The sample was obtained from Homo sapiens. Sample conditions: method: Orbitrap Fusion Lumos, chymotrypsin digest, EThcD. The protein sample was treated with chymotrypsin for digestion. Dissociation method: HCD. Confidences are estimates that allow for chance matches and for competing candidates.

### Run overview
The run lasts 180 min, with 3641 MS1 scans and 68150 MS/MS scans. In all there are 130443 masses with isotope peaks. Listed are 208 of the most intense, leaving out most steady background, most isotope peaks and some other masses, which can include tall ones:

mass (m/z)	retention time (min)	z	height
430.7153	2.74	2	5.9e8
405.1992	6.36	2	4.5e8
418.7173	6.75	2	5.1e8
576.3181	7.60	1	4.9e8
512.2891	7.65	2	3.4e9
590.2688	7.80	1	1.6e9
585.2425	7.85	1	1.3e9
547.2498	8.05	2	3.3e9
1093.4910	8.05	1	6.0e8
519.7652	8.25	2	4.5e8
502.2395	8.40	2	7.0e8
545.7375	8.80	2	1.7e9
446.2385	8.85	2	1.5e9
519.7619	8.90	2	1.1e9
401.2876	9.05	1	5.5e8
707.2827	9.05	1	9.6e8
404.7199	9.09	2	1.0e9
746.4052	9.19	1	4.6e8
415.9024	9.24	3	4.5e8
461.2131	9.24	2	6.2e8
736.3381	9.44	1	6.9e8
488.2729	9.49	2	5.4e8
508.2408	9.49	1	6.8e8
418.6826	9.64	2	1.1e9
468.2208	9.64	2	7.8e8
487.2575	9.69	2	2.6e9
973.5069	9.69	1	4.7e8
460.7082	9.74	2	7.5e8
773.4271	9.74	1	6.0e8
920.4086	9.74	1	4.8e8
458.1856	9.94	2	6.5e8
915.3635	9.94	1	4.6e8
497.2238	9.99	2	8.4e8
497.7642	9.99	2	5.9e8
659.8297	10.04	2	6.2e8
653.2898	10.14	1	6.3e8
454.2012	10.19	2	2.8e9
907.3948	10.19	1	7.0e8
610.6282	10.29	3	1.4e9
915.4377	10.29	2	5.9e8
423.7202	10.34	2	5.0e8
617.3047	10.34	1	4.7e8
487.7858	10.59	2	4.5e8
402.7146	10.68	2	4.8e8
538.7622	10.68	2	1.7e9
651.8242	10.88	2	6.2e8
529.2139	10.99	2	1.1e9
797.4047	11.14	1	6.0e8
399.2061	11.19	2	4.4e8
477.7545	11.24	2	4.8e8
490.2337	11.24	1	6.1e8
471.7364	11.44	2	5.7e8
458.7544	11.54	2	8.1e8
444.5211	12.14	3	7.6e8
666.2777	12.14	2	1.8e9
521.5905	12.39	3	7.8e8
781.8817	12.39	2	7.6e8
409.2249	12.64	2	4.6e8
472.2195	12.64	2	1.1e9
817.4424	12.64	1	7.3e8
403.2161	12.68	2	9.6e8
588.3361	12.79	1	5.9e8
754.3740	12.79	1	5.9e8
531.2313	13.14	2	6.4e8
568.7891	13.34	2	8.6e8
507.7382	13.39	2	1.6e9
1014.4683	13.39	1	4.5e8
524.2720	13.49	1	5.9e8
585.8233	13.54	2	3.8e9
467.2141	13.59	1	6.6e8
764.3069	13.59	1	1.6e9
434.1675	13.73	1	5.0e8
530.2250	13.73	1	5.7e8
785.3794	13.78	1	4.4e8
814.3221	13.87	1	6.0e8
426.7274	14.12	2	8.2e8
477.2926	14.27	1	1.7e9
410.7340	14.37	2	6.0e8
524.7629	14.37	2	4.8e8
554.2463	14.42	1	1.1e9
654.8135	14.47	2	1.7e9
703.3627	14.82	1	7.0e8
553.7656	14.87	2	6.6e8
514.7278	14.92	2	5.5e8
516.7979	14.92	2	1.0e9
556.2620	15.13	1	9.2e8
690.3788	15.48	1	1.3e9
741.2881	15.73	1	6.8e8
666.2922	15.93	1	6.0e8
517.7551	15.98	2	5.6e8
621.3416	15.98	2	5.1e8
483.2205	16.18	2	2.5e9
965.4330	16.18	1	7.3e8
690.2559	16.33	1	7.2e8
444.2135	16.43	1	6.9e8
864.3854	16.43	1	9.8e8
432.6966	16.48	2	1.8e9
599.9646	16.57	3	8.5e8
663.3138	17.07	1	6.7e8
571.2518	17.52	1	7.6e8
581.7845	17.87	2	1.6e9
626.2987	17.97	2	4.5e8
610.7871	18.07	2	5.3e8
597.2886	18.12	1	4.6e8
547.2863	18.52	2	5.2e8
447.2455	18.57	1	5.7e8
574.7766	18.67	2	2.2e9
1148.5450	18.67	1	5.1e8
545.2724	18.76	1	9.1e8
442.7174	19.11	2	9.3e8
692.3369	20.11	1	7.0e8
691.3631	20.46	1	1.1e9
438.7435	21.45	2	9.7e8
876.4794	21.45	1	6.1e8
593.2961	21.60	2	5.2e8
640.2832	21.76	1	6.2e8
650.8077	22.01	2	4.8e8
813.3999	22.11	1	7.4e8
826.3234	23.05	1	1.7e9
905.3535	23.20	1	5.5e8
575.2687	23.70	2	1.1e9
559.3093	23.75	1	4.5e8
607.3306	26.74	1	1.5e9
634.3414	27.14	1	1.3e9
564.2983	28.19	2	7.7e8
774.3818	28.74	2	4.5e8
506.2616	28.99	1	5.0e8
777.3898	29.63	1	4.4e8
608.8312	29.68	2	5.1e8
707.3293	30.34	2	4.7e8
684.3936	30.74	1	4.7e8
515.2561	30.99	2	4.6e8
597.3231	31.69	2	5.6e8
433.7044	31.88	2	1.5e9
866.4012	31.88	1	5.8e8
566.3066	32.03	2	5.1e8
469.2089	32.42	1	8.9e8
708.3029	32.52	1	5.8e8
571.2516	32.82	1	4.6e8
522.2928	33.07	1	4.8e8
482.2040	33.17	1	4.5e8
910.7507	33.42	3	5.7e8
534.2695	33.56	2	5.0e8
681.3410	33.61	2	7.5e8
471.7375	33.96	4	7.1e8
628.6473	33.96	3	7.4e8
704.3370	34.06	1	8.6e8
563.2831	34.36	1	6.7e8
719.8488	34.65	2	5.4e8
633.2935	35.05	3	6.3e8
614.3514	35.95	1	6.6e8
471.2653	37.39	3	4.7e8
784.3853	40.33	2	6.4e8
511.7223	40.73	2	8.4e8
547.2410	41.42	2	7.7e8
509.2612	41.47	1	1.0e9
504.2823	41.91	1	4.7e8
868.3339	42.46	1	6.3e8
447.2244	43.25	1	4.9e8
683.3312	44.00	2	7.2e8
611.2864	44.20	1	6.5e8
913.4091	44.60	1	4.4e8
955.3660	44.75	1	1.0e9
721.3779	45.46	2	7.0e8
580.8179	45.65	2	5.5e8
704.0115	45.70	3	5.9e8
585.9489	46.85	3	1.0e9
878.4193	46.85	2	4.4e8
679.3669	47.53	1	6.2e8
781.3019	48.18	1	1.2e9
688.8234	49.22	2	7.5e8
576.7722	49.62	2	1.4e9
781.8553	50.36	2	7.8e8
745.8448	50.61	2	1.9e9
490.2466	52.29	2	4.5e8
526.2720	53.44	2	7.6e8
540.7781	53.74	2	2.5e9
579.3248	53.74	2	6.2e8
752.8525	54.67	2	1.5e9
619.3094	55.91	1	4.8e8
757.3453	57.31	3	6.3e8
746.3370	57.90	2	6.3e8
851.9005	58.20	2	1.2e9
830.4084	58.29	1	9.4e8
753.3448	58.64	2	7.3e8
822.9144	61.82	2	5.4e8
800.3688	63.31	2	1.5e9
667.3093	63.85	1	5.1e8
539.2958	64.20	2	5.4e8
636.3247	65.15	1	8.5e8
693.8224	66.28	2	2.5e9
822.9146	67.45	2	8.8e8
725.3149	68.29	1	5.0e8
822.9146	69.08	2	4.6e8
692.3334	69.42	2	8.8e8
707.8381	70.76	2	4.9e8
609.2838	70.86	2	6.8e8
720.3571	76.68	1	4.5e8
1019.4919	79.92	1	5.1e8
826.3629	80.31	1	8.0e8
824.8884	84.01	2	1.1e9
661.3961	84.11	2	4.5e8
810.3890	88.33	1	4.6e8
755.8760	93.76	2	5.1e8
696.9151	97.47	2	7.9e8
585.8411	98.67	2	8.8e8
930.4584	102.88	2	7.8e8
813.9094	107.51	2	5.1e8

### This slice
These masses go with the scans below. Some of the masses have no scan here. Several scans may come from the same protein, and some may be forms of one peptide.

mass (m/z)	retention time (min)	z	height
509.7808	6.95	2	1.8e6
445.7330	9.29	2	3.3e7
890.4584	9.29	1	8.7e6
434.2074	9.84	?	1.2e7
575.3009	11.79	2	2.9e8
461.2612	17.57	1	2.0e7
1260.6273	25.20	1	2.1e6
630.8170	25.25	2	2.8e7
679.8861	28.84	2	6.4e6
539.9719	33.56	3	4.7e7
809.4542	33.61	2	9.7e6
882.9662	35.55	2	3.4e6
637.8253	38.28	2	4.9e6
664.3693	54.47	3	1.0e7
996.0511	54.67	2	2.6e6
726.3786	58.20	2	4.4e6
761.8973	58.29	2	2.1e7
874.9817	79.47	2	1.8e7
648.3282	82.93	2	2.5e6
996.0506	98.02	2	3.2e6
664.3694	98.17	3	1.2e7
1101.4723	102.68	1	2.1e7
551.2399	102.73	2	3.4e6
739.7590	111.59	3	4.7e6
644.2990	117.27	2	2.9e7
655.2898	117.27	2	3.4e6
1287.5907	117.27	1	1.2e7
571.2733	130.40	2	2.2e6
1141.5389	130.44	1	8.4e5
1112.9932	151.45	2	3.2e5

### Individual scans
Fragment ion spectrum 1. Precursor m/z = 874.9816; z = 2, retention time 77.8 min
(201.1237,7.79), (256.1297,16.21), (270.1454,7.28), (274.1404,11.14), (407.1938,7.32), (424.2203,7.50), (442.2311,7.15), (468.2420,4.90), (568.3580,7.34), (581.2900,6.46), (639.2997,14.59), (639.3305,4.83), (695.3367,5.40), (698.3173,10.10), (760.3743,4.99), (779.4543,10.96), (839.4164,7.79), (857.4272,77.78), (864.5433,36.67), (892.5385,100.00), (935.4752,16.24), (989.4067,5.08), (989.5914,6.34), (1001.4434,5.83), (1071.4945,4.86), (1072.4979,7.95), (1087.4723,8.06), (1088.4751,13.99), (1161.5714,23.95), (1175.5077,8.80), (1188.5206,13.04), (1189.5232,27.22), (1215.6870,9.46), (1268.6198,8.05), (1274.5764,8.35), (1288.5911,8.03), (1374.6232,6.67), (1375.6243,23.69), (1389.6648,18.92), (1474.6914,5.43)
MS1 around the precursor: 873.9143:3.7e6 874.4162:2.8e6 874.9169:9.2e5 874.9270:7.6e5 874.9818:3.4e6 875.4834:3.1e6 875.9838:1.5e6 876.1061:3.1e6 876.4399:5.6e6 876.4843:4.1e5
Explained peaks:
- 201.1237: y2-H2O
- 568.3580: b5
- 639.2997: int PPETVD
- 760.3743: y7
- 779.4543: b7
- 839.4164: y8-H2O
- 857.4272: y8
- 864.5433: a8
- 892.5385: b8
- 989.5914: b9
- 1215.6870: b11
Candidate sequences:
1) ILARNPNLPPETVDSL - 90%

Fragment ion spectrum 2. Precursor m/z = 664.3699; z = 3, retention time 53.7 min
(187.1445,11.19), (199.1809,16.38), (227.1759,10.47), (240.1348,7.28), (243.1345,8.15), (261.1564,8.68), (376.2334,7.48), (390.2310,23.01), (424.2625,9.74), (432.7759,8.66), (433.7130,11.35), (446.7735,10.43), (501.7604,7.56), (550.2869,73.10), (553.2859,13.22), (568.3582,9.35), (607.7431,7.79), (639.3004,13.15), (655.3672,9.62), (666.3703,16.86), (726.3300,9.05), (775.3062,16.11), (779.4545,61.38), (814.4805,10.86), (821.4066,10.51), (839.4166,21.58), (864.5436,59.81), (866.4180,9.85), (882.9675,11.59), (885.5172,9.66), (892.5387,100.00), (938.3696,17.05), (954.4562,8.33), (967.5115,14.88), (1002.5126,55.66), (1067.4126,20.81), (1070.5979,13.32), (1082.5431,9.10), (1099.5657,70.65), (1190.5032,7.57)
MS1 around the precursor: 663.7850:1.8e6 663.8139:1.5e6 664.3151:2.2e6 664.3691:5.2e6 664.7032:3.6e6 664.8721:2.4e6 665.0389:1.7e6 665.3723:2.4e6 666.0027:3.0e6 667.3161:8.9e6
Compared with scan 1, this peptide measures about 242.14 Da heavier. Shared peaks include that scan's b5, b7 and b8. Moved by the same mass: that scan's y7 to 1002.5126 (y9 here), y8 to 1099.5657 (y10 here).
Explained peaks:
- 199.1809: a2
- 227.1759: b2
- 261.1564: y2
- 390.2310: b7 2+
- 446.7735: b8 2+
- 501.7604: y9 2+
- 550.2869: y10 2+
- 568.3582: b5
- 639.3004: int PPETVD
- 779.4545: b7
- 864.5436: a8
- 882.9675: y16 2+
- 892.5387: b8
- 1002.5126: y9
- 1082.5431: y10-NH3
- 1099.5657: y10
Candidate sequences:
1) ILARNPNLPPETVDSLKN - 90%

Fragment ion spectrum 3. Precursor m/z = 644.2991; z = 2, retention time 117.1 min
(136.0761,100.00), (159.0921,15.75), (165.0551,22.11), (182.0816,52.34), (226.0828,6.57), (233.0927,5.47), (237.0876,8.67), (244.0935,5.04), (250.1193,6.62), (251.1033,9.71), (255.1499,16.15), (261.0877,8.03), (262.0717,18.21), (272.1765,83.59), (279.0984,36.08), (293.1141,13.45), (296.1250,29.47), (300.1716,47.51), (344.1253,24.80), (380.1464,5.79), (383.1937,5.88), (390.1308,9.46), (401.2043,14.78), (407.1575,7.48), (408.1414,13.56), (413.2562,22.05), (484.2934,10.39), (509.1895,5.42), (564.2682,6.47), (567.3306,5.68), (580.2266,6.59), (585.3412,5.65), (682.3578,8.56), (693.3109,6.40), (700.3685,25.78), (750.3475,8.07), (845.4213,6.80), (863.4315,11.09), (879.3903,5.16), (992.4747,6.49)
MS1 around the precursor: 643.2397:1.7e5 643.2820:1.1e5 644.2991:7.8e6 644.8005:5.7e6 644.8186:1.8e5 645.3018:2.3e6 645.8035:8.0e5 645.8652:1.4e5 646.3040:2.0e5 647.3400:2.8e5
Explained peaks:
- 136.0761: imm. Y
- 159.0921: imm. W
- 182.0816: y1
- 226.0828: int EN-H2O
- 244.0935: int EN
- 272.1765: a2
- 279.0984: y2-NH3
- 293.1141: int YE
- 296.1250: y2
- 300.1716: b2
- 380.1464: int TDY
- 401.2043: int LATD
- 407.1575: y3-H2O
- 408.1414: y3-NH3
- 413.2562: b3
- 484.2934: b4
- 509.1895: int TDYE
- 567.3306: b5-H2O
- 585.3412: b5
- 682.3578: b6-H2O
- 700.3685: b6
- 845.4213: b7-H2O
- 863.4315: b7
- 992.4747: b8
Candidate sequences:
1) WILATDYENY - 99%

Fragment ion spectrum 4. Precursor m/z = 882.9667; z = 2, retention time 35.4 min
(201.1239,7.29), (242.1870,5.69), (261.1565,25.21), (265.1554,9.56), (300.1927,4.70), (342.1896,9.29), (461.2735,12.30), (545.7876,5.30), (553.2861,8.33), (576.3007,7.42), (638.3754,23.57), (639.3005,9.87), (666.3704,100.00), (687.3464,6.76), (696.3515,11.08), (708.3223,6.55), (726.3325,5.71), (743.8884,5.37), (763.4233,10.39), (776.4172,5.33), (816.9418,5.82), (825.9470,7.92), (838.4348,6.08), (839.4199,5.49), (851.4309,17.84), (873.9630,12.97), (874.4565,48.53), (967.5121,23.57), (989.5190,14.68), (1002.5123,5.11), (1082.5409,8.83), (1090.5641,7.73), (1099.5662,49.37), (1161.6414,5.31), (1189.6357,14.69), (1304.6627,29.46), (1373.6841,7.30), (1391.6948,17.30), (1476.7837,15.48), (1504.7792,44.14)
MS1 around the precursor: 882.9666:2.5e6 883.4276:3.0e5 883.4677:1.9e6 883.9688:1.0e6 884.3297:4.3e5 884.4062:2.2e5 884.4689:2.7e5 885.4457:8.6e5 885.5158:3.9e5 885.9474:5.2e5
Relative to scan 2, the neutral mass is about 226.17 Da lighter. Recurring here: that scan's y2, y9 and y10. Shifted by that mass: that scan's b5 to 342.1896 (b3 here), b7 to 553.2861 (b5 here), b8 to 666.3704 (b6 here).
Explained peaks:
- 201.1239: int TV
- 242.1870: int LK
- 261.1565: y2
- 342.1896: b3
- 461.2735: y4
- 545.7876: b10 2+
- 553.2861: b5
- 576.3007: y5
- 638.3754: a6
- 639.3005: int PPETVD
- 666.3704: b6
- 687.3464: b13-H2O 2+
- 696.3515: b13 2+
- 743.8884: b14-H2O 2+
- 763.4233: b7
- 776.4172: y7
- 816.9418: b15 2+
- 873.9630: p-H2O 2+
- 874.4565: p-NH3 2+
- 989.5190: b9
- 1002.5123: y9
- 1082.5409: y10-NH3
- 1090.5641: b10
- 1099.5662: y10
- 1161.6414: a11
- 1189.6357: b11
- 1304.6627: b12
- 1373.6841: b13-H2O
- 1391.6948: b13
- 1476.7837: a14
- 1504.7792: b14
Candidate sequences:
1) ARNPNLPPETVDSLKN - 99%

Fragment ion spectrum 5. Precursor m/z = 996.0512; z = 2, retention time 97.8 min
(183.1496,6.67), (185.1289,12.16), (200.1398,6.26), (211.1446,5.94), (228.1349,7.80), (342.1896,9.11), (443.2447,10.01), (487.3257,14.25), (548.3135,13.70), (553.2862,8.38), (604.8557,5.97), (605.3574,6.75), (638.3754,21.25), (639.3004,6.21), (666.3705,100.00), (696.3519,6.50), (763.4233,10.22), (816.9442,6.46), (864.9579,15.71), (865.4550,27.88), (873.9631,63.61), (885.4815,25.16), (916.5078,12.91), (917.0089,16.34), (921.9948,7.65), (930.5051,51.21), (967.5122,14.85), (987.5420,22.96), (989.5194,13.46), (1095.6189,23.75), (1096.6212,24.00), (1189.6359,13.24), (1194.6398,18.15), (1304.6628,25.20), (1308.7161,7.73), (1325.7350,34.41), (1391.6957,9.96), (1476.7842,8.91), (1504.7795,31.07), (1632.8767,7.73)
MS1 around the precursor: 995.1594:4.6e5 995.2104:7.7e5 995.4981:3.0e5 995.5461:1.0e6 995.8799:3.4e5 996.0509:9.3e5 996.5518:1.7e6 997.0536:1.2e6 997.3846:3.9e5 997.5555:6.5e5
Against scan 4, this peptide measures about 226.17 Da heavier. Shared peaks include that scan's b7, b9, b11, b12, b13, b13 2+, b14 and b15 2+. Moved by the same mass: scan 4's y2 to 487.3257 (y4 here), y10 to 1325.7350 (y12 here).
Explained peaks:
- 183.1496: int LP-CO
- 200.1398: int NL-CO
- 211.1446: int LP
- 228.1349: int NL
- 342.1896: b3
- 487.3257: y4
- 553.2862: b5
- 638.3754: a6
- 639.3004: int PPETVD
- 666.3705: b6
- 696.3519: b13 2+
- 763.4233: b7
- 816.9442: b15 2+
- 864.9579: b16-H2O 2+
- 865.4550: b16-NH3 2+
- 873.9631: b16 2+
- 921.9948: b17-NH3 2+
- 930.5051: b17 2+
- 987.5420: p-NH3 2+
- 989.5194: b9
- 1189.6359: b11
- 1304.6628: b12
- 1308.7161: y12-NH3
- 1325.7350: y12
- 1391.6957: b13
- 1476.7842: a14
- 1504.7795: b14
- 1632.8767: b15
Candidate sequences:
1) ARNPNLPPETVDSLKNIL - 99%

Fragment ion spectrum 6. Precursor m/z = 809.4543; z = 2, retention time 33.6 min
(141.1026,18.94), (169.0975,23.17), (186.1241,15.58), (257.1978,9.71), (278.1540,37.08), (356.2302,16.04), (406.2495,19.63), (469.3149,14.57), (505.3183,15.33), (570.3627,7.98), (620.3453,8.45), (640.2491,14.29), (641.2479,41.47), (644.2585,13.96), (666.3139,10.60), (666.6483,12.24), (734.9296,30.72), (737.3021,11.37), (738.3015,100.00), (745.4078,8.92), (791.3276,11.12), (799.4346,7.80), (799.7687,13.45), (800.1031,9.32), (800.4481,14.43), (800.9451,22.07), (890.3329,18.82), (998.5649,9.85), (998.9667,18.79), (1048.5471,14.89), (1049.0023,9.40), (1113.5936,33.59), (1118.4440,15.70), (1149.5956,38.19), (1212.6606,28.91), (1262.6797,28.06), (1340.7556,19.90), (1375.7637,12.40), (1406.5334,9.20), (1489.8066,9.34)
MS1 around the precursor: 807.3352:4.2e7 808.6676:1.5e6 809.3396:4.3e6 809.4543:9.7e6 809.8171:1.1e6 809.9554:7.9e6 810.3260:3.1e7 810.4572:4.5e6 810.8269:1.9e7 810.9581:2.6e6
Explained peaks:
- 257.1978: int KK
- 278.1540: y2
- 356.2302: b3
- 406.2495: y3
- 469.3149: b4
- 505.3183: y4
- 570.3627: b5
- 620.3453: y5
- 734.9296: b13 2+
- 745.4078: y13 2+
- 800.4481: p-H2O 2+
- 800.9451: p-NH3 2+
- 998.5649: b9
- 1048.5471: y9
- 1113.5936: b10
- 1149.5956: y10
- 1212.6606: b11
- 1262.6797: y11
- 1340.7556: b12
- 1375.7637: y12
- 1489.8066: y13
Candidate sequences:
1) KNILTSNNIDVKKM - 99%

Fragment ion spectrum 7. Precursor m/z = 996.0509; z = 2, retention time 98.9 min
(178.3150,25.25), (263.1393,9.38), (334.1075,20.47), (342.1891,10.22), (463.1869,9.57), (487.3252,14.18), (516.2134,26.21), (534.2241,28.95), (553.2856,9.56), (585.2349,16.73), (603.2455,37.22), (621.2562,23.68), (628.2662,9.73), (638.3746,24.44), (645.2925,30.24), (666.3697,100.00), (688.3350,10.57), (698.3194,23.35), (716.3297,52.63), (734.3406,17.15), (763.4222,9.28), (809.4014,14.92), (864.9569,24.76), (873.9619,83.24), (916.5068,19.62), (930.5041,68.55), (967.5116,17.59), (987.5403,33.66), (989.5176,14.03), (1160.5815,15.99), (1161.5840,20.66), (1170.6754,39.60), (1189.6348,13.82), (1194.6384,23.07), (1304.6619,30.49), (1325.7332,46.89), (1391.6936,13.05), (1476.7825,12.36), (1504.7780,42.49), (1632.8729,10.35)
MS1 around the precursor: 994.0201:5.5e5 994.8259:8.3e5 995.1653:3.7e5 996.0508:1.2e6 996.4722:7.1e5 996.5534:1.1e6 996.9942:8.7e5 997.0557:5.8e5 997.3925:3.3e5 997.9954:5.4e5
Same precursor as scan 5. The peaks in common include that scan's b12, b13, b14, b15, b16 2+, b17 2+, y4 and y12.
Explained peaks:
- 342.1891: b3
- 487.3252: y4
- 553.2856: b5
- 638.3746: a6
- 666.3697: b6
- 763.4222: b7
- 864.9569: b16-H2O 2+
- 873.9619: b16 2+
- 930.5041: b17 2+
- 987.5403: p-NH3 2+
- 989.5176: b9
- 1189.6348: b11
- 1304.6619: b12
- 1325.7332: y12
- 1391.6936: b13
- 1476.7825: a14
- 1504.7780: b14
- 1632.8729: b15
Candidate sequences:
1) ARNPNLPPETVDSLKNIL - 99%

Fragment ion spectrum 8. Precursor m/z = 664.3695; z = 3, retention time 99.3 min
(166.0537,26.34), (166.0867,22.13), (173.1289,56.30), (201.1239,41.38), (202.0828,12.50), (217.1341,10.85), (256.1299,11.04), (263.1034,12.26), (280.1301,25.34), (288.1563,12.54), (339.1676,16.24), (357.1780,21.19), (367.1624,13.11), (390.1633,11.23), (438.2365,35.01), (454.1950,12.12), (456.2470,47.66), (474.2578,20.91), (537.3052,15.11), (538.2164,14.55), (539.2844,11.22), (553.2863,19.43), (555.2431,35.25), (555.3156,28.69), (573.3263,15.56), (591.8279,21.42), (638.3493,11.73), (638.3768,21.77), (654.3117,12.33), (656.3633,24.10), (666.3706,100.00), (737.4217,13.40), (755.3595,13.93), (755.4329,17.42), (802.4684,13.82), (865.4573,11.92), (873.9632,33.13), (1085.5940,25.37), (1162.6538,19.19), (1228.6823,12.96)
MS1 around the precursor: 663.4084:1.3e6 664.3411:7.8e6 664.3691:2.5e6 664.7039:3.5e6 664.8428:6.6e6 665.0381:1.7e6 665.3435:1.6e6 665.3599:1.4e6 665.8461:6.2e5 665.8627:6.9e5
The same neutral mass as scan 7, at another charge and at about the same time. The peaks in common include scan 7's b5, b6 and b16 2+.
Explained peaks:
- 553.2863: b5
- 638.3768: a6
- 666.3706: b6
- 802.4684: y7
- 865.4573: b16-NH3 2+
- 873.9632: b16 2+
- 1228.6823: y11
Candidate sequences:
1) ARNPNLPPETVDSLKNIL - 90%

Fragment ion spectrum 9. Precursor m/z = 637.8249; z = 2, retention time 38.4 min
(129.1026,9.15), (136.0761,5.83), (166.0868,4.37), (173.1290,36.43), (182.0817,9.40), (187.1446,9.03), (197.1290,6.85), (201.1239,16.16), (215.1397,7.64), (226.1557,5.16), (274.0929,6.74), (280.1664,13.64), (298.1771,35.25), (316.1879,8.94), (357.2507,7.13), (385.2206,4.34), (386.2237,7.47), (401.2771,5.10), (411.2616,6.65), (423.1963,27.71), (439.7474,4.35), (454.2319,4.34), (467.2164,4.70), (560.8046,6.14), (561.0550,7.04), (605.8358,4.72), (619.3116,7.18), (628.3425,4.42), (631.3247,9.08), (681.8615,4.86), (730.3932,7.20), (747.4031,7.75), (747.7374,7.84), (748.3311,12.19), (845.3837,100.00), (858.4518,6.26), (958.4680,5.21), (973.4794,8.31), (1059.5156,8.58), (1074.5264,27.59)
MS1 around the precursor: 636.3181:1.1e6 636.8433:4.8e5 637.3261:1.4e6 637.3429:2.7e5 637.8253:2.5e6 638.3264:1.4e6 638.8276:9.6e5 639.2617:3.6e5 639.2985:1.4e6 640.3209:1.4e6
Explained peaks:
- 173.1290: a2
- 201.1239: b2
- 357.2507: y3
- 631.3247: y5
- 730.3932: y6
- 858.4518: y7
- 973.4794: y8
- 1074.5264: y9
Candidate sequences:
1) TVTDQVNC(cam)PKL - 99%

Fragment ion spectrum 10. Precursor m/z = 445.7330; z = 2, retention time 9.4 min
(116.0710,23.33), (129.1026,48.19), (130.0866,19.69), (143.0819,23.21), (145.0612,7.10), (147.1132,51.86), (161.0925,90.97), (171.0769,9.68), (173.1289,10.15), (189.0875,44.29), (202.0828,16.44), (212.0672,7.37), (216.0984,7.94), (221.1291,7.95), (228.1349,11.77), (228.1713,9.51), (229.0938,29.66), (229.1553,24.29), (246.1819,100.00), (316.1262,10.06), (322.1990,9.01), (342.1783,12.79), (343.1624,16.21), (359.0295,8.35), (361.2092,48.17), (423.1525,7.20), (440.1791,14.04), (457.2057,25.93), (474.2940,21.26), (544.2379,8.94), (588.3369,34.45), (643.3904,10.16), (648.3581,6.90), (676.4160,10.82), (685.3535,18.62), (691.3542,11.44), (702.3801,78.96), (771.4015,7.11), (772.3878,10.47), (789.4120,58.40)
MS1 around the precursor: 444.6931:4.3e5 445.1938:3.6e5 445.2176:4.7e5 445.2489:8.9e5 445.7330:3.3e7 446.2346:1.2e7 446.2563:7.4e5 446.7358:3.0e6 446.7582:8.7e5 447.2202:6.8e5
Explained peaks:
- 129.1026: y1-H2O
- 130.0866: y1-NH3
- 147.1132: y1
- 161.0925: a2
- 171.0769: b2-H2O
- 189.0875: b2
- 202.0828: int SN
- 228.1349: int NI
- 228.1713: y2-H2O
- 229.0938: int NN
- 229.1553: y2-NH3
- 246.1819: y2
- 316.1262: int SNN
- 342.1783: int NNI
- 343.1624: int NID
- 361.2092: y3
- 457.2057: int NNID
- 474.2940: y4
- 588.3369: y5
- 685.3535: y6-NH3
- 702.3801: y6
- 771.4015: y7-H2O
- 772.3878: y7-NH3
- 789.4120: y7
Candidate sequences:
1) TSNNIDVK - 99%

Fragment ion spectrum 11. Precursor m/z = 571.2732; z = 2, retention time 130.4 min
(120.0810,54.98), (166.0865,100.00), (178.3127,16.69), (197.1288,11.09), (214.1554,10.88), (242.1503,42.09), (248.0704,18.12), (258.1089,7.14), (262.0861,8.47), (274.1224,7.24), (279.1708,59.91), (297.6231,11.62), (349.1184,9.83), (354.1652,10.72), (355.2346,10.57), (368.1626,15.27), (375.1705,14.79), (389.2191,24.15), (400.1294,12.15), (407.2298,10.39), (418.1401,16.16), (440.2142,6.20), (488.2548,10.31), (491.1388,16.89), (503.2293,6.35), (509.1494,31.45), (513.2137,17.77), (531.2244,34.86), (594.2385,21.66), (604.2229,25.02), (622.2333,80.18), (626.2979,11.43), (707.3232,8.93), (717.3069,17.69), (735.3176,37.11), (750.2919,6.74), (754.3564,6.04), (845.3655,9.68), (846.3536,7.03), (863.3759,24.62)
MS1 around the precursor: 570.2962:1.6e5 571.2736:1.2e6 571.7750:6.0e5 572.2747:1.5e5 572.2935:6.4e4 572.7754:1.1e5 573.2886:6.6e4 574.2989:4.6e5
Explained peaks:
- 120.0810: imm. F
- 166.0865: y1
- 214.1554: int IQ-CO
- 242.1503: int IQ
- 248.0704: b2
- 262.0861: int C(cam)T
- 274.1224: int C(cam)I
- 279.1708: y2
- 349.1184: b3
- 355.2346: int IIQ
- 375.1705: int TC(cam)I
- 389.2191: y3-H2O
- 407.2298: y3
- 488.2548: int TC(cam)II
- 491.1388: b4-H2O
- 509.1494: b4
- 594.2385: a5
- 604.2229: b5-H2O
- 622.2333: b5
- 707.3232: a6
- 717.3069: b6-H2O
- 735.3176: b6
- 845.3655: b7-H2O
- 846.3536: b7-NH3
- 863.3759: b7
Candidate sequences:
1) SC(cam)TC(cam)IIQLF - 99%

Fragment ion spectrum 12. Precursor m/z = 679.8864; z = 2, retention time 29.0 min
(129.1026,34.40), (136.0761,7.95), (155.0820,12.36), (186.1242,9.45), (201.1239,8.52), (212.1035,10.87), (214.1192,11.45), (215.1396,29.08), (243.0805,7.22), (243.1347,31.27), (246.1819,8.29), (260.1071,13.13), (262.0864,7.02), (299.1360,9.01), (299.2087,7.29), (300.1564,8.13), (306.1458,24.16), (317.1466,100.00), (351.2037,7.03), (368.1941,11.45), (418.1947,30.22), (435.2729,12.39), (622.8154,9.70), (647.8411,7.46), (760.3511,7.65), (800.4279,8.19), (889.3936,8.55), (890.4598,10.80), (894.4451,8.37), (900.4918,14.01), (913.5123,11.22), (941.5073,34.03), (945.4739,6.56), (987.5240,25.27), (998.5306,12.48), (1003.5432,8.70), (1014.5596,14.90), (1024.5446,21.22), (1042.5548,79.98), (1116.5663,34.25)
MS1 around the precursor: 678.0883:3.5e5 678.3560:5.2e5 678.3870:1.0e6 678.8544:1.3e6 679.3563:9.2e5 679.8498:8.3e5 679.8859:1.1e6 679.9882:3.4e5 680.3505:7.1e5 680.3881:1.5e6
Against scan 6, the neutral mass is about 259.14 Da lighter. Moved by the same mass: that scan's y4 to 246.1819 (y2 here), y10 to 890.4598 (y8 here), y11 to 1003.5432 (y9 here).
Explained peaks:
- 129.1026: y1-H2O
- 246.1819: y2
- 890.4598: y8
- 1003.5432: y9
Candidate sequences:
1) KNILTSNNIDVK - 75%
2) another sequence or form - 25%

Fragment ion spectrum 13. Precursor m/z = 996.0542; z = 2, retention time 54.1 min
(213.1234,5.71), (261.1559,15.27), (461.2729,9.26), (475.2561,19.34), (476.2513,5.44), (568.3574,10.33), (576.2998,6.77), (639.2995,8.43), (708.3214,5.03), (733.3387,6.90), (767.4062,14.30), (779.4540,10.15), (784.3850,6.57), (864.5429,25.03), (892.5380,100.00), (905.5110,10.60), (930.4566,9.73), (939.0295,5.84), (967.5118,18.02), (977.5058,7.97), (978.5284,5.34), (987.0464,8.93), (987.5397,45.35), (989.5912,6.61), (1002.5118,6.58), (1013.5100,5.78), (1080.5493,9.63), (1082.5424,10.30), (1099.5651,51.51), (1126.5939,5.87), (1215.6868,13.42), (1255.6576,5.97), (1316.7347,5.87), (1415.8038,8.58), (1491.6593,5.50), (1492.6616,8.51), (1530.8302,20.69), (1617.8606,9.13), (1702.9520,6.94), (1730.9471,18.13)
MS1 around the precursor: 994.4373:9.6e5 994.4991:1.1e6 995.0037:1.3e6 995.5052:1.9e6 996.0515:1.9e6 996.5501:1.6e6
Same neutral mass as scan 2, at another charge and at about the same time. The peaks in common include that scan's b5, b7, b8, y2, y9 and y10.
Explained peaks:
- 261.1559: y2
- 461.2729: y4
- 568.3574: b5
- 576.2998: y5
- 639.2995: int PPETVD
- 779.4540: b7
- 864.5429: a8
- 892.5380: b8
- 987.0464: p-H2O 2+
- 987.5397: p-NH3 2+
- 989.5912: b9
- 1002.5118: y9
- 1082.5424: y10-NH3
- 1099.5651: y10
- 1215.6868: b11
- 1316.7347: b12
- 1415.8038: b13
- 1530.8302: b14
- 1617.8606: b15
- 1702.9520: a16
- 1730.9471: b16
Candidate sequences:
1) ILARNPNLPPETVDSLKN - 99%

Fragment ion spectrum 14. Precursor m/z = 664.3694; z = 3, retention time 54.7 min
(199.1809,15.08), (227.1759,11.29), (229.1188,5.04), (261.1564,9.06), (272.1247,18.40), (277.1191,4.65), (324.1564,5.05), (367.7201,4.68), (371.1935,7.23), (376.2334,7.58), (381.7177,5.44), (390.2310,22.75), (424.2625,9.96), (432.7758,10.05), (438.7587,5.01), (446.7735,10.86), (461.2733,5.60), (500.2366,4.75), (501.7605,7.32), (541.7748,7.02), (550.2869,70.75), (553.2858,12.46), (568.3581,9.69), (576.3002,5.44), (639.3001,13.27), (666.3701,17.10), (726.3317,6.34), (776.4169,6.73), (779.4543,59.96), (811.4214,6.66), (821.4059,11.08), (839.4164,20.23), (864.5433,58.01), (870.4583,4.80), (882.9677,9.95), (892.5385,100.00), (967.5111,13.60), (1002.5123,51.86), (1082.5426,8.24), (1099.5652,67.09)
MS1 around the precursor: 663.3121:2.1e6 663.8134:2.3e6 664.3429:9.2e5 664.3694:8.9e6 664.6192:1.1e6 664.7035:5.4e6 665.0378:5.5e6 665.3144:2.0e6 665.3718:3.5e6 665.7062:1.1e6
The same precursor as scan 2. Shared peaks include that scan's b8, b8 2+, y2, y9, y9 2+, y10, y10 2+ and y16 2+.
Explained peaks:
- 199.1809: a2
- 227.1759: b2
- 261.1564: y2
- 324.1564: int PPE
- 381.7177: b7-NH3 2+
- 390.2310: b7 2+
- 446.7735: b8 2+
- 461.2733: y4
- 501.7605: y9 2+
- 541.7748: y10-NH3 2+
- 550.2869: y10 2+
- 568.3581: b5
- 576.3002: y5
- 639.3001: int PPETVD
- 776.4169: y7
- 779.4543: b7
- 864.5433: a8
- 882.9677: y16 2+
- 892.5385: b8
- 1002.5123: y9
- 1082.5426: y10-NH3
- 1099.5652: y10
Candidate sequences:
1) ILARNPNLPPETVDSLKN - 99%

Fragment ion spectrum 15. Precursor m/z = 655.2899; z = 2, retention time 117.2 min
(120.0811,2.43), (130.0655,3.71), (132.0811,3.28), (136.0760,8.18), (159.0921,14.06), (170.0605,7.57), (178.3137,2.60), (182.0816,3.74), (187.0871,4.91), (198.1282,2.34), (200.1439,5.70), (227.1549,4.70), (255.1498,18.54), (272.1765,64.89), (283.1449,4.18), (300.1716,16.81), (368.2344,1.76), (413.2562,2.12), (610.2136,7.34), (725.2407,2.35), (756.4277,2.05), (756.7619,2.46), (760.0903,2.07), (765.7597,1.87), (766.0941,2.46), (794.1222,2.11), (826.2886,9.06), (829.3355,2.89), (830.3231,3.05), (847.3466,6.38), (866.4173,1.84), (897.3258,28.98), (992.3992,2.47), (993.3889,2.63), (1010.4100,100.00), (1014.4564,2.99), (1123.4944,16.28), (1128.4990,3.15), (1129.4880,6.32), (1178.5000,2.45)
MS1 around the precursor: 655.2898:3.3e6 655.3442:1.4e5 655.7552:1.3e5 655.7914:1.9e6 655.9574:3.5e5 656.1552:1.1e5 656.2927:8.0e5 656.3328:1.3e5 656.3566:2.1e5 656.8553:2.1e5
Relative to scan 3, the neutral mass is about 21.98 Da heavier. Recurring here: that scan's b2, b3 and y1. Moved by the same mass: that scan's b8 to 1014.4564.
Explained peaks:
- 136.0760: imm. Y
- 159.0921: imm. W
- 182.0816: y1
- 272.1765: a2
- 300.1716: b2
- 413.2562: b3
- 610.2136: y4
- 725.2407: y5
- 826.2886: y6
- 897.3258: y7
- 992.3992: y8-H2O
- 993.3889: y8-NH3
- 1010.4100: y8
- 1014.4564: b8
- 1123.4944: y9
- 1128.4990: b9
Candidate sequences:
1) WILATDYENY plus a sodium ion in place of a proton (+21.982 Da), site not determined - 90%

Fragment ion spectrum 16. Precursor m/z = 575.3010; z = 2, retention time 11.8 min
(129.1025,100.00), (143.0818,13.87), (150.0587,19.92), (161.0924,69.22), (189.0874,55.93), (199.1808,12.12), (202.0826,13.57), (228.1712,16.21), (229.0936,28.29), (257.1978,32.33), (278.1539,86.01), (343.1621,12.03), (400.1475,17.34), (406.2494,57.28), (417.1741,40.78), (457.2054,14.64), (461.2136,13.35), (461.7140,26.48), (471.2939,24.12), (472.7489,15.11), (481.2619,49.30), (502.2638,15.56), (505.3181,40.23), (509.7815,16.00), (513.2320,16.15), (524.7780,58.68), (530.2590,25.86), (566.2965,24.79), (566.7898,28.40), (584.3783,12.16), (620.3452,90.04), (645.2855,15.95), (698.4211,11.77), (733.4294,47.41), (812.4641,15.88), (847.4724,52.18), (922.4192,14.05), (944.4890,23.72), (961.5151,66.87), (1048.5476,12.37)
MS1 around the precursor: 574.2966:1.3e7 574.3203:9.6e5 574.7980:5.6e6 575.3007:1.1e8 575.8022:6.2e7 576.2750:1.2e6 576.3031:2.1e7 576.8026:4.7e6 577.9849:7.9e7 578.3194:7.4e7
Relative to scan 10, the neutral mass is about 259.14 Da heavier. Recurring here: that scan's b2. Shifted by that mass: scan 10's y1 to 406.2494 (y3 here), y2 to 505.3181 (y4 here), y3 to 620.3452 (y5 here), y4 to 733.4294 (y6 here), y5 to 847.4724 (y7 here).
Explained peaks:
- 150.0587: y1
- 161.0924: a2
- 189.0874: b2
- 202.0826: int SN
- 228.1712: int VK
- 229.0936: int NN
- 257.1978: int KK
- 278.1539: y2
- 343.1621: int NID
- 400.1475: b4-NH3
- 406.2494: y3
- 417.1741: b4
- 457.2054: int NNID
- 471.2939: int DVKK
- 472.7489: y8-NH3 2+
- 481.2619: y8 2+
- 502.2638: a5
- 505.3181: y4
- 513.2320: b5-NH3
- 524.7780: y9 2+
- 530.2590: b5
- 566.2965: p-H2O 2+
- 566.7898: p-NH3 2+
- 620.3452: y5
- 645.2855: b6
- 733.4294: y6
- 847.4724: y7
- 944.4890: y8-NH3
- 961.5151: y8
- 1048.5476: y9
Candidate sequences:
1) TSNNIDVKKM - 99%

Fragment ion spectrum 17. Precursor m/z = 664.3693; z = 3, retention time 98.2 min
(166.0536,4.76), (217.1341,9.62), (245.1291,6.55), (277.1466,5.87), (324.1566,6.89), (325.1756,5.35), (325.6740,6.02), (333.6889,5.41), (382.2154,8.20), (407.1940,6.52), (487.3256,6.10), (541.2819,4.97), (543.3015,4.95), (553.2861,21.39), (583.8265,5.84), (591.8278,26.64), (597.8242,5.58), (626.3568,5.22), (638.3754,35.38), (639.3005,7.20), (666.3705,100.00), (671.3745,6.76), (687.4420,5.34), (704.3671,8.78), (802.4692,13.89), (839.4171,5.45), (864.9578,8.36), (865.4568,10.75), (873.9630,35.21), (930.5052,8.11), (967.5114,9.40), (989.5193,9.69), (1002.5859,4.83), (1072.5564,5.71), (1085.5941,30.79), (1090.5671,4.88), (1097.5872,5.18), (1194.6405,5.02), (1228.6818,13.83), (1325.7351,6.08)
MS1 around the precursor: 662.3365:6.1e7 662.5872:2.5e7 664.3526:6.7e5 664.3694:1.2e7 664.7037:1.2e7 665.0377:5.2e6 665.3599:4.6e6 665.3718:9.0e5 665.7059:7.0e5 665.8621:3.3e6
The same precursor as scan 8. The peaks in common include that scan's b5, b6, b16 2+, y7 and y11.
Explained peaks:
- 277.1466: b5 2+
- 324.1566: int PPE
- 325.1756: b6-NH3 2+
- 333.6889: b6 2+
- 382.2154: b7 2+
- 487.3256: y4
- 553.2861: b5
- 638.3754: a6
- 639.3005: int PPETVD
- 666.3705: b6
- 687.4420: y6
- 802.4692: y7
- 864.9578: b16-H2O 2+
- 865.4568: b16-NH3 2+
- 873.9630: b16 2+
- 930.5052: b17 2+
- 989.5193: b9
- 1002.5859: y9
- 1072.5564: b10-H2O
- 1090.5671: b10
- 1228.6818: y11
- 1325.7351: y12
Candidate sequences:
1) ARNPNLPPETVDSLKNIL - 99%

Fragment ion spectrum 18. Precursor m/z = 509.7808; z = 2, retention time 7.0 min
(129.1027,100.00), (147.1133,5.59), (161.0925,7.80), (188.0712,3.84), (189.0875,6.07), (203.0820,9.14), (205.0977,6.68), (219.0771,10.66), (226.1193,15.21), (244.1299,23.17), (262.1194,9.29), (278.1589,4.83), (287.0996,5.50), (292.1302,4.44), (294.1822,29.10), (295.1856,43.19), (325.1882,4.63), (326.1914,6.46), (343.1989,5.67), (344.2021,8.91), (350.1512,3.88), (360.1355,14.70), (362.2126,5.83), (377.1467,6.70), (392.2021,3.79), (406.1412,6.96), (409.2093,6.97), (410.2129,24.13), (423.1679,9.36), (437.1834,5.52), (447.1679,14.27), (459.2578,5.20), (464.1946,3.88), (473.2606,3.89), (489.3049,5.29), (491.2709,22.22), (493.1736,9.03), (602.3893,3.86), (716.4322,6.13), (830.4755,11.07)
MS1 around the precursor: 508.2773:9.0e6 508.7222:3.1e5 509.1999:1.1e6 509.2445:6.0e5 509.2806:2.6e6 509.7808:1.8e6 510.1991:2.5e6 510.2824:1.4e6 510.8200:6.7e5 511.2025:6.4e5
Compared with scan 10, this peptide measures about 128.10 Da heavier. Recurring here: that scan's b2 and y1. Moved by the same mass: scan 10's y3 to 489.3049 (y4 here), y4 to 602.3893 (y5 here), y5 to 716.4322 (y6 here), y6 to 830.4755 (y7 here).
Explained peaks:
- 129.1027: y1-H2O
- 147.1133: y1
- 161.0925: a2
- 189.0875: b2
- 459.2578: y8 2+
- 489.3049: y4
- 602.3893: y5
- 716.4322: y6
- 830.4755: y7
Candidate sequences:
1) TSNNIDVKK - 90%

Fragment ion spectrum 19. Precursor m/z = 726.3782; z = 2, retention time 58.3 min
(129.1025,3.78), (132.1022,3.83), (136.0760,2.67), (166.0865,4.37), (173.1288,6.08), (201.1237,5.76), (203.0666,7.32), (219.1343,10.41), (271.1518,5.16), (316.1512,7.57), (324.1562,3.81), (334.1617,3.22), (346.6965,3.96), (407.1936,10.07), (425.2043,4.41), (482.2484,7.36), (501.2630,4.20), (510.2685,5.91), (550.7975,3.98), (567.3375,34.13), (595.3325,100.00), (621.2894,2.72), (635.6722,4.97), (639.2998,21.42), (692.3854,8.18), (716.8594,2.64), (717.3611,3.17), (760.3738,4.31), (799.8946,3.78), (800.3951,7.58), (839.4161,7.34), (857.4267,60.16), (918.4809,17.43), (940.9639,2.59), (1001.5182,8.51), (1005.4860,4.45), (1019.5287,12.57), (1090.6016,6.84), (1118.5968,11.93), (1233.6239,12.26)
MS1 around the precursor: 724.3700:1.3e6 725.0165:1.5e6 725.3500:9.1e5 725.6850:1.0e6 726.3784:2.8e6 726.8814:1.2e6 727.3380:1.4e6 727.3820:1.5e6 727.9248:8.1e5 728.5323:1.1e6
Compared with scan 1, the neutral mass is about 297.21 Da lighter. Shared peaks include scan 1's y7 and y8. Shifted by that mass: scan 1's b5 to 271.1518 (b2 here), b7 to 482.2484 (b4 here), b8 to 595.3325 (b5 here), b9 to 692.3854 (b6 here), b11 to 918.4809 (b8 here).
Explained peaks:
- 132.1022: y1
- 201.1237: y2-H2O
- 203.0666: int DS
- 219.1343: y2
- 271.1518: b2
- 316.1512: y3-H2O
- 324.1562: int PPE
- 334.1617: y3
- 346.6965: b6 2+
- 425.2043: int PPET
- 482.2484: b4
- 501.2630: b9-H2O 2+
- 510.2685: b9 2+
- 550.7975: b10-H2O 2+
- 567.3375: a5
- 595.3325: b5
- 639.2998: int PPETVD
- 692.3854: b6
- 760.3738: y7
- 839.4161: y8-H2O
- 857.4267: y8
- 918.4809: b8
- 1001.5182: b9-H2O
- 1019.5287: b9
- 1090.6016: a10
- 1118.5968: b10
- 1233.6239: b11
Candidate sequences:
1) RNPNLPPETVDSL - 99%

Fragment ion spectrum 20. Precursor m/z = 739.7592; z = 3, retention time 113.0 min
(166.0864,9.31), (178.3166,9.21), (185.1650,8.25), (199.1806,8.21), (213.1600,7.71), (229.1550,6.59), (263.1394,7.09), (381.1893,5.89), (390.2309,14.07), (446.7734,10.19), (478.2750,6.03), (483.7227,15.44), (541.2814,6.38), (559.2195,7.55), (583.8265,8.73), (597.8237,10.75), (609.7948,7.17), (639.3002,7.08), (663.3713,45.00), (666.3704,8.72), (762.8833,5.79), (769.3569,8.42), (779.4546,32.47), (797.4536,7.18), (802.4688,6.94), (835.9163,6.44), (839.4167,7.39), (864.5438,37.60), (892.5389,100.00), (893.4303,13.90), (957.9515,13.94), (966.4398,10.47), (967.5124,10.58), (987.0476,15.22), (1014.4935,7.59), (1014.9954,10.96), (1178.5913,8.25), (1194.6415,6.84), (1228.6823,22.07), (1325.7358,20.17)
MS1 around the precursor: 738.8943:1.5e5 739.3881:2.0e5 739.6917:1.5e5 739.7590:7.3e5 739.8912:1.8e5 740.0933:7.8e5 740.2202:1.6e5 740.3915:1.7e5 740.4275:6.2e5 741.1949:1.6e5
Compared with scan 13, this peptide measures about 226.16 Da heavier. Recurring here: scan 13's b7 and b8. Shifted by that mass: that scan's y5 to 802.4688 (y7 here), y9 to 1228.6823 (y11 here), y10 to 1325.7358 (y12 here).
Explained peaks:
- 199.1806: a2
- 390.2309: b7 2+
- 446.7734: b8 2+
- 639.3002: int PPETVD
- 663.3713: y12 2+
- 779.4546: b7
- 802.4688: y7
- 864.5438: a8
- 892.5389: b8
- 987.0476: b18 2+
- 1228.6823: y11
- 1325.7358: y12
Candidate sequences:
1) ILARNPNLPPETVDSLKNIL - 90%

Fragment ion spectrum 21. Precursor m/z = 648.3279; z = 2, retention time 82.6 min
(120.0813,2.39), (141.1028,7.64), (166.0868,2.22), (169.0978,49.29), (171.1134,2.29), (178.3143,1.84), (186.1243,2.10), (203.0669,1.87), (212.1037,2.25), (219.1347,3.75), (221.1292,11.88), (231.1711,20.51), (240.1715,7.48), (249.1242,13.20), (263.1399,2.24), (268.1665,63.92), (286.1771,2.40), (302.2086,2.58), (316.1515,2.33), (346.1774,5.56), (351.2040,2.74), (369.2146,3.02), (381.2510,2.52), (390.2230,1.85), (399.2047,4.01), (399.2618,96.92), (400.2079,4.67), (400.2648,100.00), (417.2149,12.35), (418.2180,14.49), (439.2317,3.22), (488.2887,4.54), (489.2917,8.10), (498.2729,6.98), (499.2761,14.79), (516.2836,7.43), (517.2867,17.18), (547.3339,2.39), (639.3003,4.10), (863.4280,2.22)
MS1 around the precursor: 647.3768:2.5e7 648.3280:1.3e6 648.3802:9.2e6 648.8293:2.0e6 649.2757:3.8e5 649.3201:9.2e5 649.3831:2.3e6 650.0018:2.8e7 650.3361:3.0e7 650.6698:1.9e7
Relative to scan 19, this peptide measures about 156.10 Da lighter. The peaks in common include that scan's y2. Moved by the same mass: scan 19's b5 to 439.2317 (b4 here), b9 to 863.4280 (b8 here).
Explained peaks:
- 212.1037: b2
- 219.1347: y2
- 316.1515: y3-H2O
- 439.2317: b4
- 863.4280: b8
Candidate sequences:
1) NPNLPPETVDSL - 55%
2) another sequence or form - 45%

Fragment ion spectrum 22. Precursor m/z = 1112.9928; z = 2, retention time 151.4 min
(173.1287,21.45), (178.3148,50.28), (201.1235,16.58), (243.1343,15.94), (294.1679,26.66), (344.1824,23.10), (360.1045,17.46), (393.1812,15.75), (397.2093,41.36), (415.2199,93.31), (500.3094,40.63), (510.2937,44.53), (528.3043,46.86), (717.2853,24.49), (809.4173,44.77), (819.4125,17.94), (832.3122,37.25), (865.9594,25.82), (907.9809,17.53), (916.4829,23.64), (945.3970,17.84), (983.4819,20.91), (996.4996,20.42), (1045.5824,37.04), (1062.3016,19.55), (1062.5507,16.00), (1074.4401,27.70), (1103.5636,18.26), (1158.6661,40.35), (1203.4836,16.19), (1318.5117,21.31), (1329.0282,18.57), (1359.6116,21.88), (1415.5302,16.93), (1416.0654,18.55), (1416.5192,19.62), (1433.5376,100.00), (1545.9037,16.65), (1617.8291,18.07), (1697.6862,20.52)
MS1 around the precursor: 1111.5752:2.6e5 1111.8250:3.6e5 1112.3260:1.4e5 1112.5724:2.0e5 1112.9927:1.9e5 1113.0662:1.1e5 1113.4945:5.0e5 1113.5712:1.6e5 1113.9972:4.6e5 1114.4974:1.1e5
Explained peaks:
- 344.1824: int TEI
- 360.1045: int EDD
- 397.2093: b4-H2O
- 415.2199: b4
- 500.3094: a5
- 510.2937: b5-H2O
- 528.3043: b5
- 717.2853: int PDFNQD
- 983.4819: b9-H2O
- 1359.6116: b12
- 1697.6862: y14
Candidate sequences:
1) LATEIPDFNQDDLEEDDVF - 60%
2) another sequence or form - 40%

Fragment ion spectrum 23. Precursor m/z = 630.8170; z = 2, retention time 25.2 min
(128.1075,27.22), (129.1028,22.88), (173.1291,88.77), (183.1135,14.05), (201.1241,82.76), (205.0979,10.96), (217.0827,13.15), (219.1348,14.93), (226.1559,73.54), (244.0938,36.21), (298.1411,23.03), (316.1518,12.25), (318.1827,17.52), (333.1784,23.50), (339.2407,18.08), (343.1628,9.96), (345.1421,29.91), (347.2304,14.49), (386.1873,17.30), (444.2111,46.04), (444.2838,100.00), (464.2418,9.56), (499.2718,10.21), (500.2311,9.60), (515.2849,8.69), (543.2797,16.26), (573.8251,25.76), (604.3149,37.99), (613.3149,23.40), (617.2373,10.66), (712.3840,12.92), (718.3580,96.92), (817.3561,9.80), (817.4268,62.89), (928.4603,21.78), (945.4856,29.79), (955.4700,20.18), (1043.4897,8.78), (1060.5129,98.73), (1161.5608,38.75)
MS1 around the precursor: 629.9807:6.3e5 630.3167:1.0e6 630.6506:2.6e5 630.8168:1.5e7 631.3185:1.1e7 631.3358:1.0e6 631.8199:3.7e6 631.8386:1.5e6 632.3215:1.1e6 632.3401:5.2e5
Explained peaks:
- 173.1291: a2
- 183.1135: b2-H2O
- 201.1241: b2
- 217.0827: int TD
- 219.1348: y2
- 226.1559: int PK
- 244.0938: int DQ
- 298.1411: b3-H2O
- 316.1518: b3
- 339.2407: int PKL
- 343.1628: int DQV
- 345.1421: int TDQ
- 347.2304: y3
- 386.1873: int C(cam)PK
- 444.2111: b4
- 444.2838: y4
- 464.2418: y8-H2O 2+
- 499.2718: int C(cam)PKL
- 500.2311: int NC(cam)PK
- 515.2849: a5
- 543.2797: b5
- 604.3149: y5
- 718.3580: y6
- 817.3561: b7
- 817.4268: y7
- 928.4603: y8-NH3
- 945.4856: y8
- 1043.4897: y9-NH3
- 1060.5129: y9
- 1161.5608: y10
Candidate sequences:
1) VTDQVNC(cam)PKLS - 99%

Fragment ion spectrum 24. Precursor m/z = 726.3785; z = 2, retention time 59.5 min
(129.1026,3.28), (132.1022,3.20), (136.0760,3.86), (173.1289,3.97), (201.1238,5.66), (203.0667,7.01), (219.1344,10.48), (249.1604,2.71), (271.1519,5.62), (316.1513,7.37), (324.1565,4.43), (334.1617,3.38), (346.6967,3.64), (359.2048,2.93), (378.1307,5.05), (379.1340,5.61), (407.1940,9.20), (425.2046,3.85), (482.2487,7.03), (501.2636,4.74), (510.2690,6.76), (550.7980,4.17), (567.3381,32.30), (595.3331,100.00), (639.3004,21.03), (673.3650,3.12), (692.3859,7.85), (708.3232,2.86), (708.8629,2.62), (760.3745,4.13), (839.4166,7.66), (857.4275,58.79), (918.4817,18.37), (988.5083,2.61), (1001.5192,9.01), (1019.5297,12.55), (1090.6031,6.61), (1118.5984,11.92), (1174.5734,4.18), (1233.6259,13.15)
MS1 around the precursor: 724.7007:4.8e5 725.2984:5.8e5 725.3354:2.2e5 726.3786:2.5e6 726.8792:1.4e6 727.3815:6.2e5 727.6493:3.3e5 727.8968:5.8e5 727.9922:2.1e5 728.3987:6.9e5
Same precursor as scan 19. Recurring here: scan 19's b9 2+, b10, b11, y1, y2, y3, y7 and y8.
Explained peaks:
- 132.1022: y1
- 201.1238: y2-H2O
- 203.0667: int DS
- 219.1344: y2
- 271.1519: b2
- 316.1513: y3-H2O
- 324.1565: int PPE
- 334.1617: y3
- 346.6967: b6 2+
- 425.2046: int PPET
- 482.2487: b4
- 501.2636: b9-H2O 2+
- 510.2690: b9 2+
- 550.7980: b10-H2O 2+
- 567.3381: a5
- 595.3331: b5
- 639.3004: int PPETVD
- 692.3859: b6
- 760.3745: y7
- 839.4166: y8-H2O
- 857.4275: y8
- 918.4817: b8
- 1001.5192: b9-H2O
- 1019.5297: b9
- 1090.6031: a10
- 1118.5984: b10
- 1233.6259: b11
Candidate sequences:
1) RNPNLPPETVDSL - 99%

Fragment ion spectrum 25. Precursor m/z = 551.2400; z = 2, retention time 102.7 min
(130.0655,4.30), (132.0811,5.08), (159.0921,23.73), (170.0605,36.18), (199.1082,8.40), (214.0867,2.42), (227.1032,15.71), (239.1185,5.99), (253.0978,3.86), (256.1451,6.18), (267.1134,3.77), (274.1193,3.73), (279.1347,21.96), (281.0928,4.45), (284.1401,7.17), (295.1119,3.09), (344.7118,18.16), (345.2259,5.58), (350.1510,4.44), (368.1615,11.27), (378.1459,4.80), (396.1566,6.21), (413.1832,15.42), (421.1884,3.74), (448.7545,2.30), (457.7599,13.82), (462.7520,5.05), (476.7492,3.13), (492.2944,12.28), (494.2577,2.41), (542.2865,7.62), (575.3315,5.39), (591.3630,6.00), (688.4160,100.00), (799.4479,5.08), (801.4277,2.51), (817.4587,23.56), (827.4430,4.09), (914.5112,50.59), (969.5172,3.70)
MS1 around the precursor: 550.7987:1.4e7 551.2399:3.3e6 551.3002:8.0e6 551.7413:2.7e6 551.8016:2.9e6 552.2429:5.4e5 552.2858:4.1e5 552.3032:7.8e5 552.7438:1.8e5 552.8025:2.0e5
Explained peaks:
- 159.0921: imm. W
- 274.1193: b2
- 279.1347: y2
- 421.1884: b3
Candidate sequences:
1) SWFM(ox)PSAPY - 90%

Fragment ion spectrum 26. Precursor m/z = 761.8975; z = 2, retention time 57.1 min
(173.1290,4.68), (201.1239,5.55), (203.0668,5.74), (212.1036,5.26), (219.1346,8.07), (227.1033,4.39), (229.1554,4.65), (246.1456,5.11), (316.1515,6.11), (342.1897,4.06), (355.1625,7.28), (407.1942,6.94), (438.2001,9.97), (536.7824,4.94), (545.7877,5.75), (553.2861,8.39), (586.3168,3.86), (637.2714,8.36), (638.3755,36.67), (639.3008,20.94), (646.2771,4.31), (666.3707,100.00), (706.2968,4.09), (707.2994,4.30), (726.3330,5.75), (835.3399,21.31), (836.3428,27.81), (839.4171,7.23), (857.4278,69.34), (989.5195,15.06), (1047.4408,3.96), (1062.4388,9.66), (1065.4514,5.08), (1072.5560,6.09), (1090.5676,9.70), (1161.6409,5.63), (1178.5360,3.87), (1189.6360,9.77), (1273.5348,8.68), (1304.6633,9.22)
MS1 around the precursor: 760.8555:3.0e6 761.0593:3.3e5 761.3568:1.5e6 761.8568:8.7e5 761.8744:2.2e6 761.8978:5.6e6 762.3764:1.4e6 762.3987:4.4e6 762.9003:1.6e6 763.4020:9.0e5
Compared with scan 24, the neutral mass is about 71.04 Da heavier. Recurring here: that scan's y2 and y8. Moved by the same mass: scan 24's b2 to 342.1897 (b3 here), b4 to 553.2861 (b5 here), b5 to 666.3707 (b6 here), b8 to 989.5195 (b9 here), b9 to 1090.5676 (b10 here).
Explained peaks:
- 201.1239: y2-H2O
- 203.0668: int DS
- 212.1036: int NP
- 219.1346: y2
- 227.1033: int PE
- 316.1515: y3-H2O
- 342.1897: b3
- 536.7824: b10-H2O 2+
- 545.7877: b10 2+
- 553.2861: b5
- 586.3168: b11-H2O 2+
- 638.3755: a6
- 639.3008: int PPETVD
- 666.3707: b6
- 839.4171: y8-H2O
- 857.4278: y8
- 989.5195: b9
- 1072.5560: b10-H2O
- 1090.5676: b10
- 1161.6409: a11
- 1189.6360: b11
- 1304.6633: b12
Candidate sequences:
1) ARNPNLPPETVDSL - 99%

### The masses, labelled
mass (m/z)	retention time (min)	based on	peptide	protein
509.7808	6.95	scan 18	TSNNIDVKK	APOD
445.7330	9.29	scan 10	TSNNIDVK	APOD
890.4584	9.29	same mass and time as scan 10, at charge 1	TSNNIDVK	APOD
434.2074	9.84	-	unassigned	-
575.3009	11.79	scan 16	TSNNIDVKKM	APOD
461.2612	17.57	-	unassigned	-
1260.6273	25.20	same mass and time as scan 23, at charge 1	VTDQVNC(cam)PKLS	APOD
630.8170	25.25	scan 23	VTDQVNC(cam)PKLS	APOD
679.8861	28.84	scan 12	KNILTSNNIDVK (uncertain)	APOD, if the peptide is right
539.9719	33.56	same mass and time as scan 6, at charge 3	KNILTSNNIDVKKM	APOD
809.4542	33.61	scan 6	KNILTSNNIDVKKM	APOD
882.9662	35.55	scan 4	ARNPNLPPETVDSLKN	APOD
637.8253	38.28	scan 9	TVTDQVNC(cam)PKL	APOD
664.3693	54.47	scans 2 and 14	ILARNPNLPPETVDSLKN	APOD
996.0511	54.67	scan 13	ILARNPNLPPETVDSLKN	APOD
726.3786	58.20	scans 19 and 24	RNPNLPPETVDSL	APOD
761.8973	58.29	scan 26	ARNPNLPPETVDSL	APOD
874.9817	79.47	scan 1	ILARNPNLPPETVDSL	APOD
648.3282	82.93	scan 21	NPNLPPETVDSL (uncertain)	APOD, if the peptide is right
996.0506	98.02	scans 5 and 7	ARNPNLPPETVDSLKNIL	APOD
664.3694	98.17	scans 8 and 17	ARNPNLPPETVDSLKNIL	APOD
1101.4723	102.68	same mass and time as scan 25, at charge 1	SWFM(ox)PSAPY	APOD
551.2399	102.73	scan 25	SWFM(ox)PSAPY	APOD
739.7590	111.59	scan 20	ILARNPNLPPETVDSLKNIL	APOD
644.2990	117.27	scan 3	WILATDYENY	APOD
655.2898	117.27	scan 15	WILATDYENY and a sodium ion in place of a proton (+21.982 Da), position not fixed by the fragments	APOD
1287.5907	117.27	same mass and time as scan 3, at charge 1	WILATDYENY	APOD
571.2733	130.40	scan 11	SC(cam)TC(cam)IIQLF	APOD
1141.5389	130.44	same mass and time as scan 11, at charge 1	SC(cam)TC(cam)IIQLF	APOD
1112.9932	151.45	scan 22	LATEIPDFNQDDLEEDDVF (uncertain)	VIL1, if the peptide is right

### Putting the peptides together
- Scans 1, 2, 3, 4, 5, 6, 7, 8, 9, 10, 11, 13, 14, 15, 16, 17, 18, 19, 20, 23, 24, 25 and 26: 16 peptides of Apolipoprotein D (APOD, P05090). These scans cover residues 110-128, 133-141 and 148-189 of its 189 residues. Scans 12 and 21 may belong here too.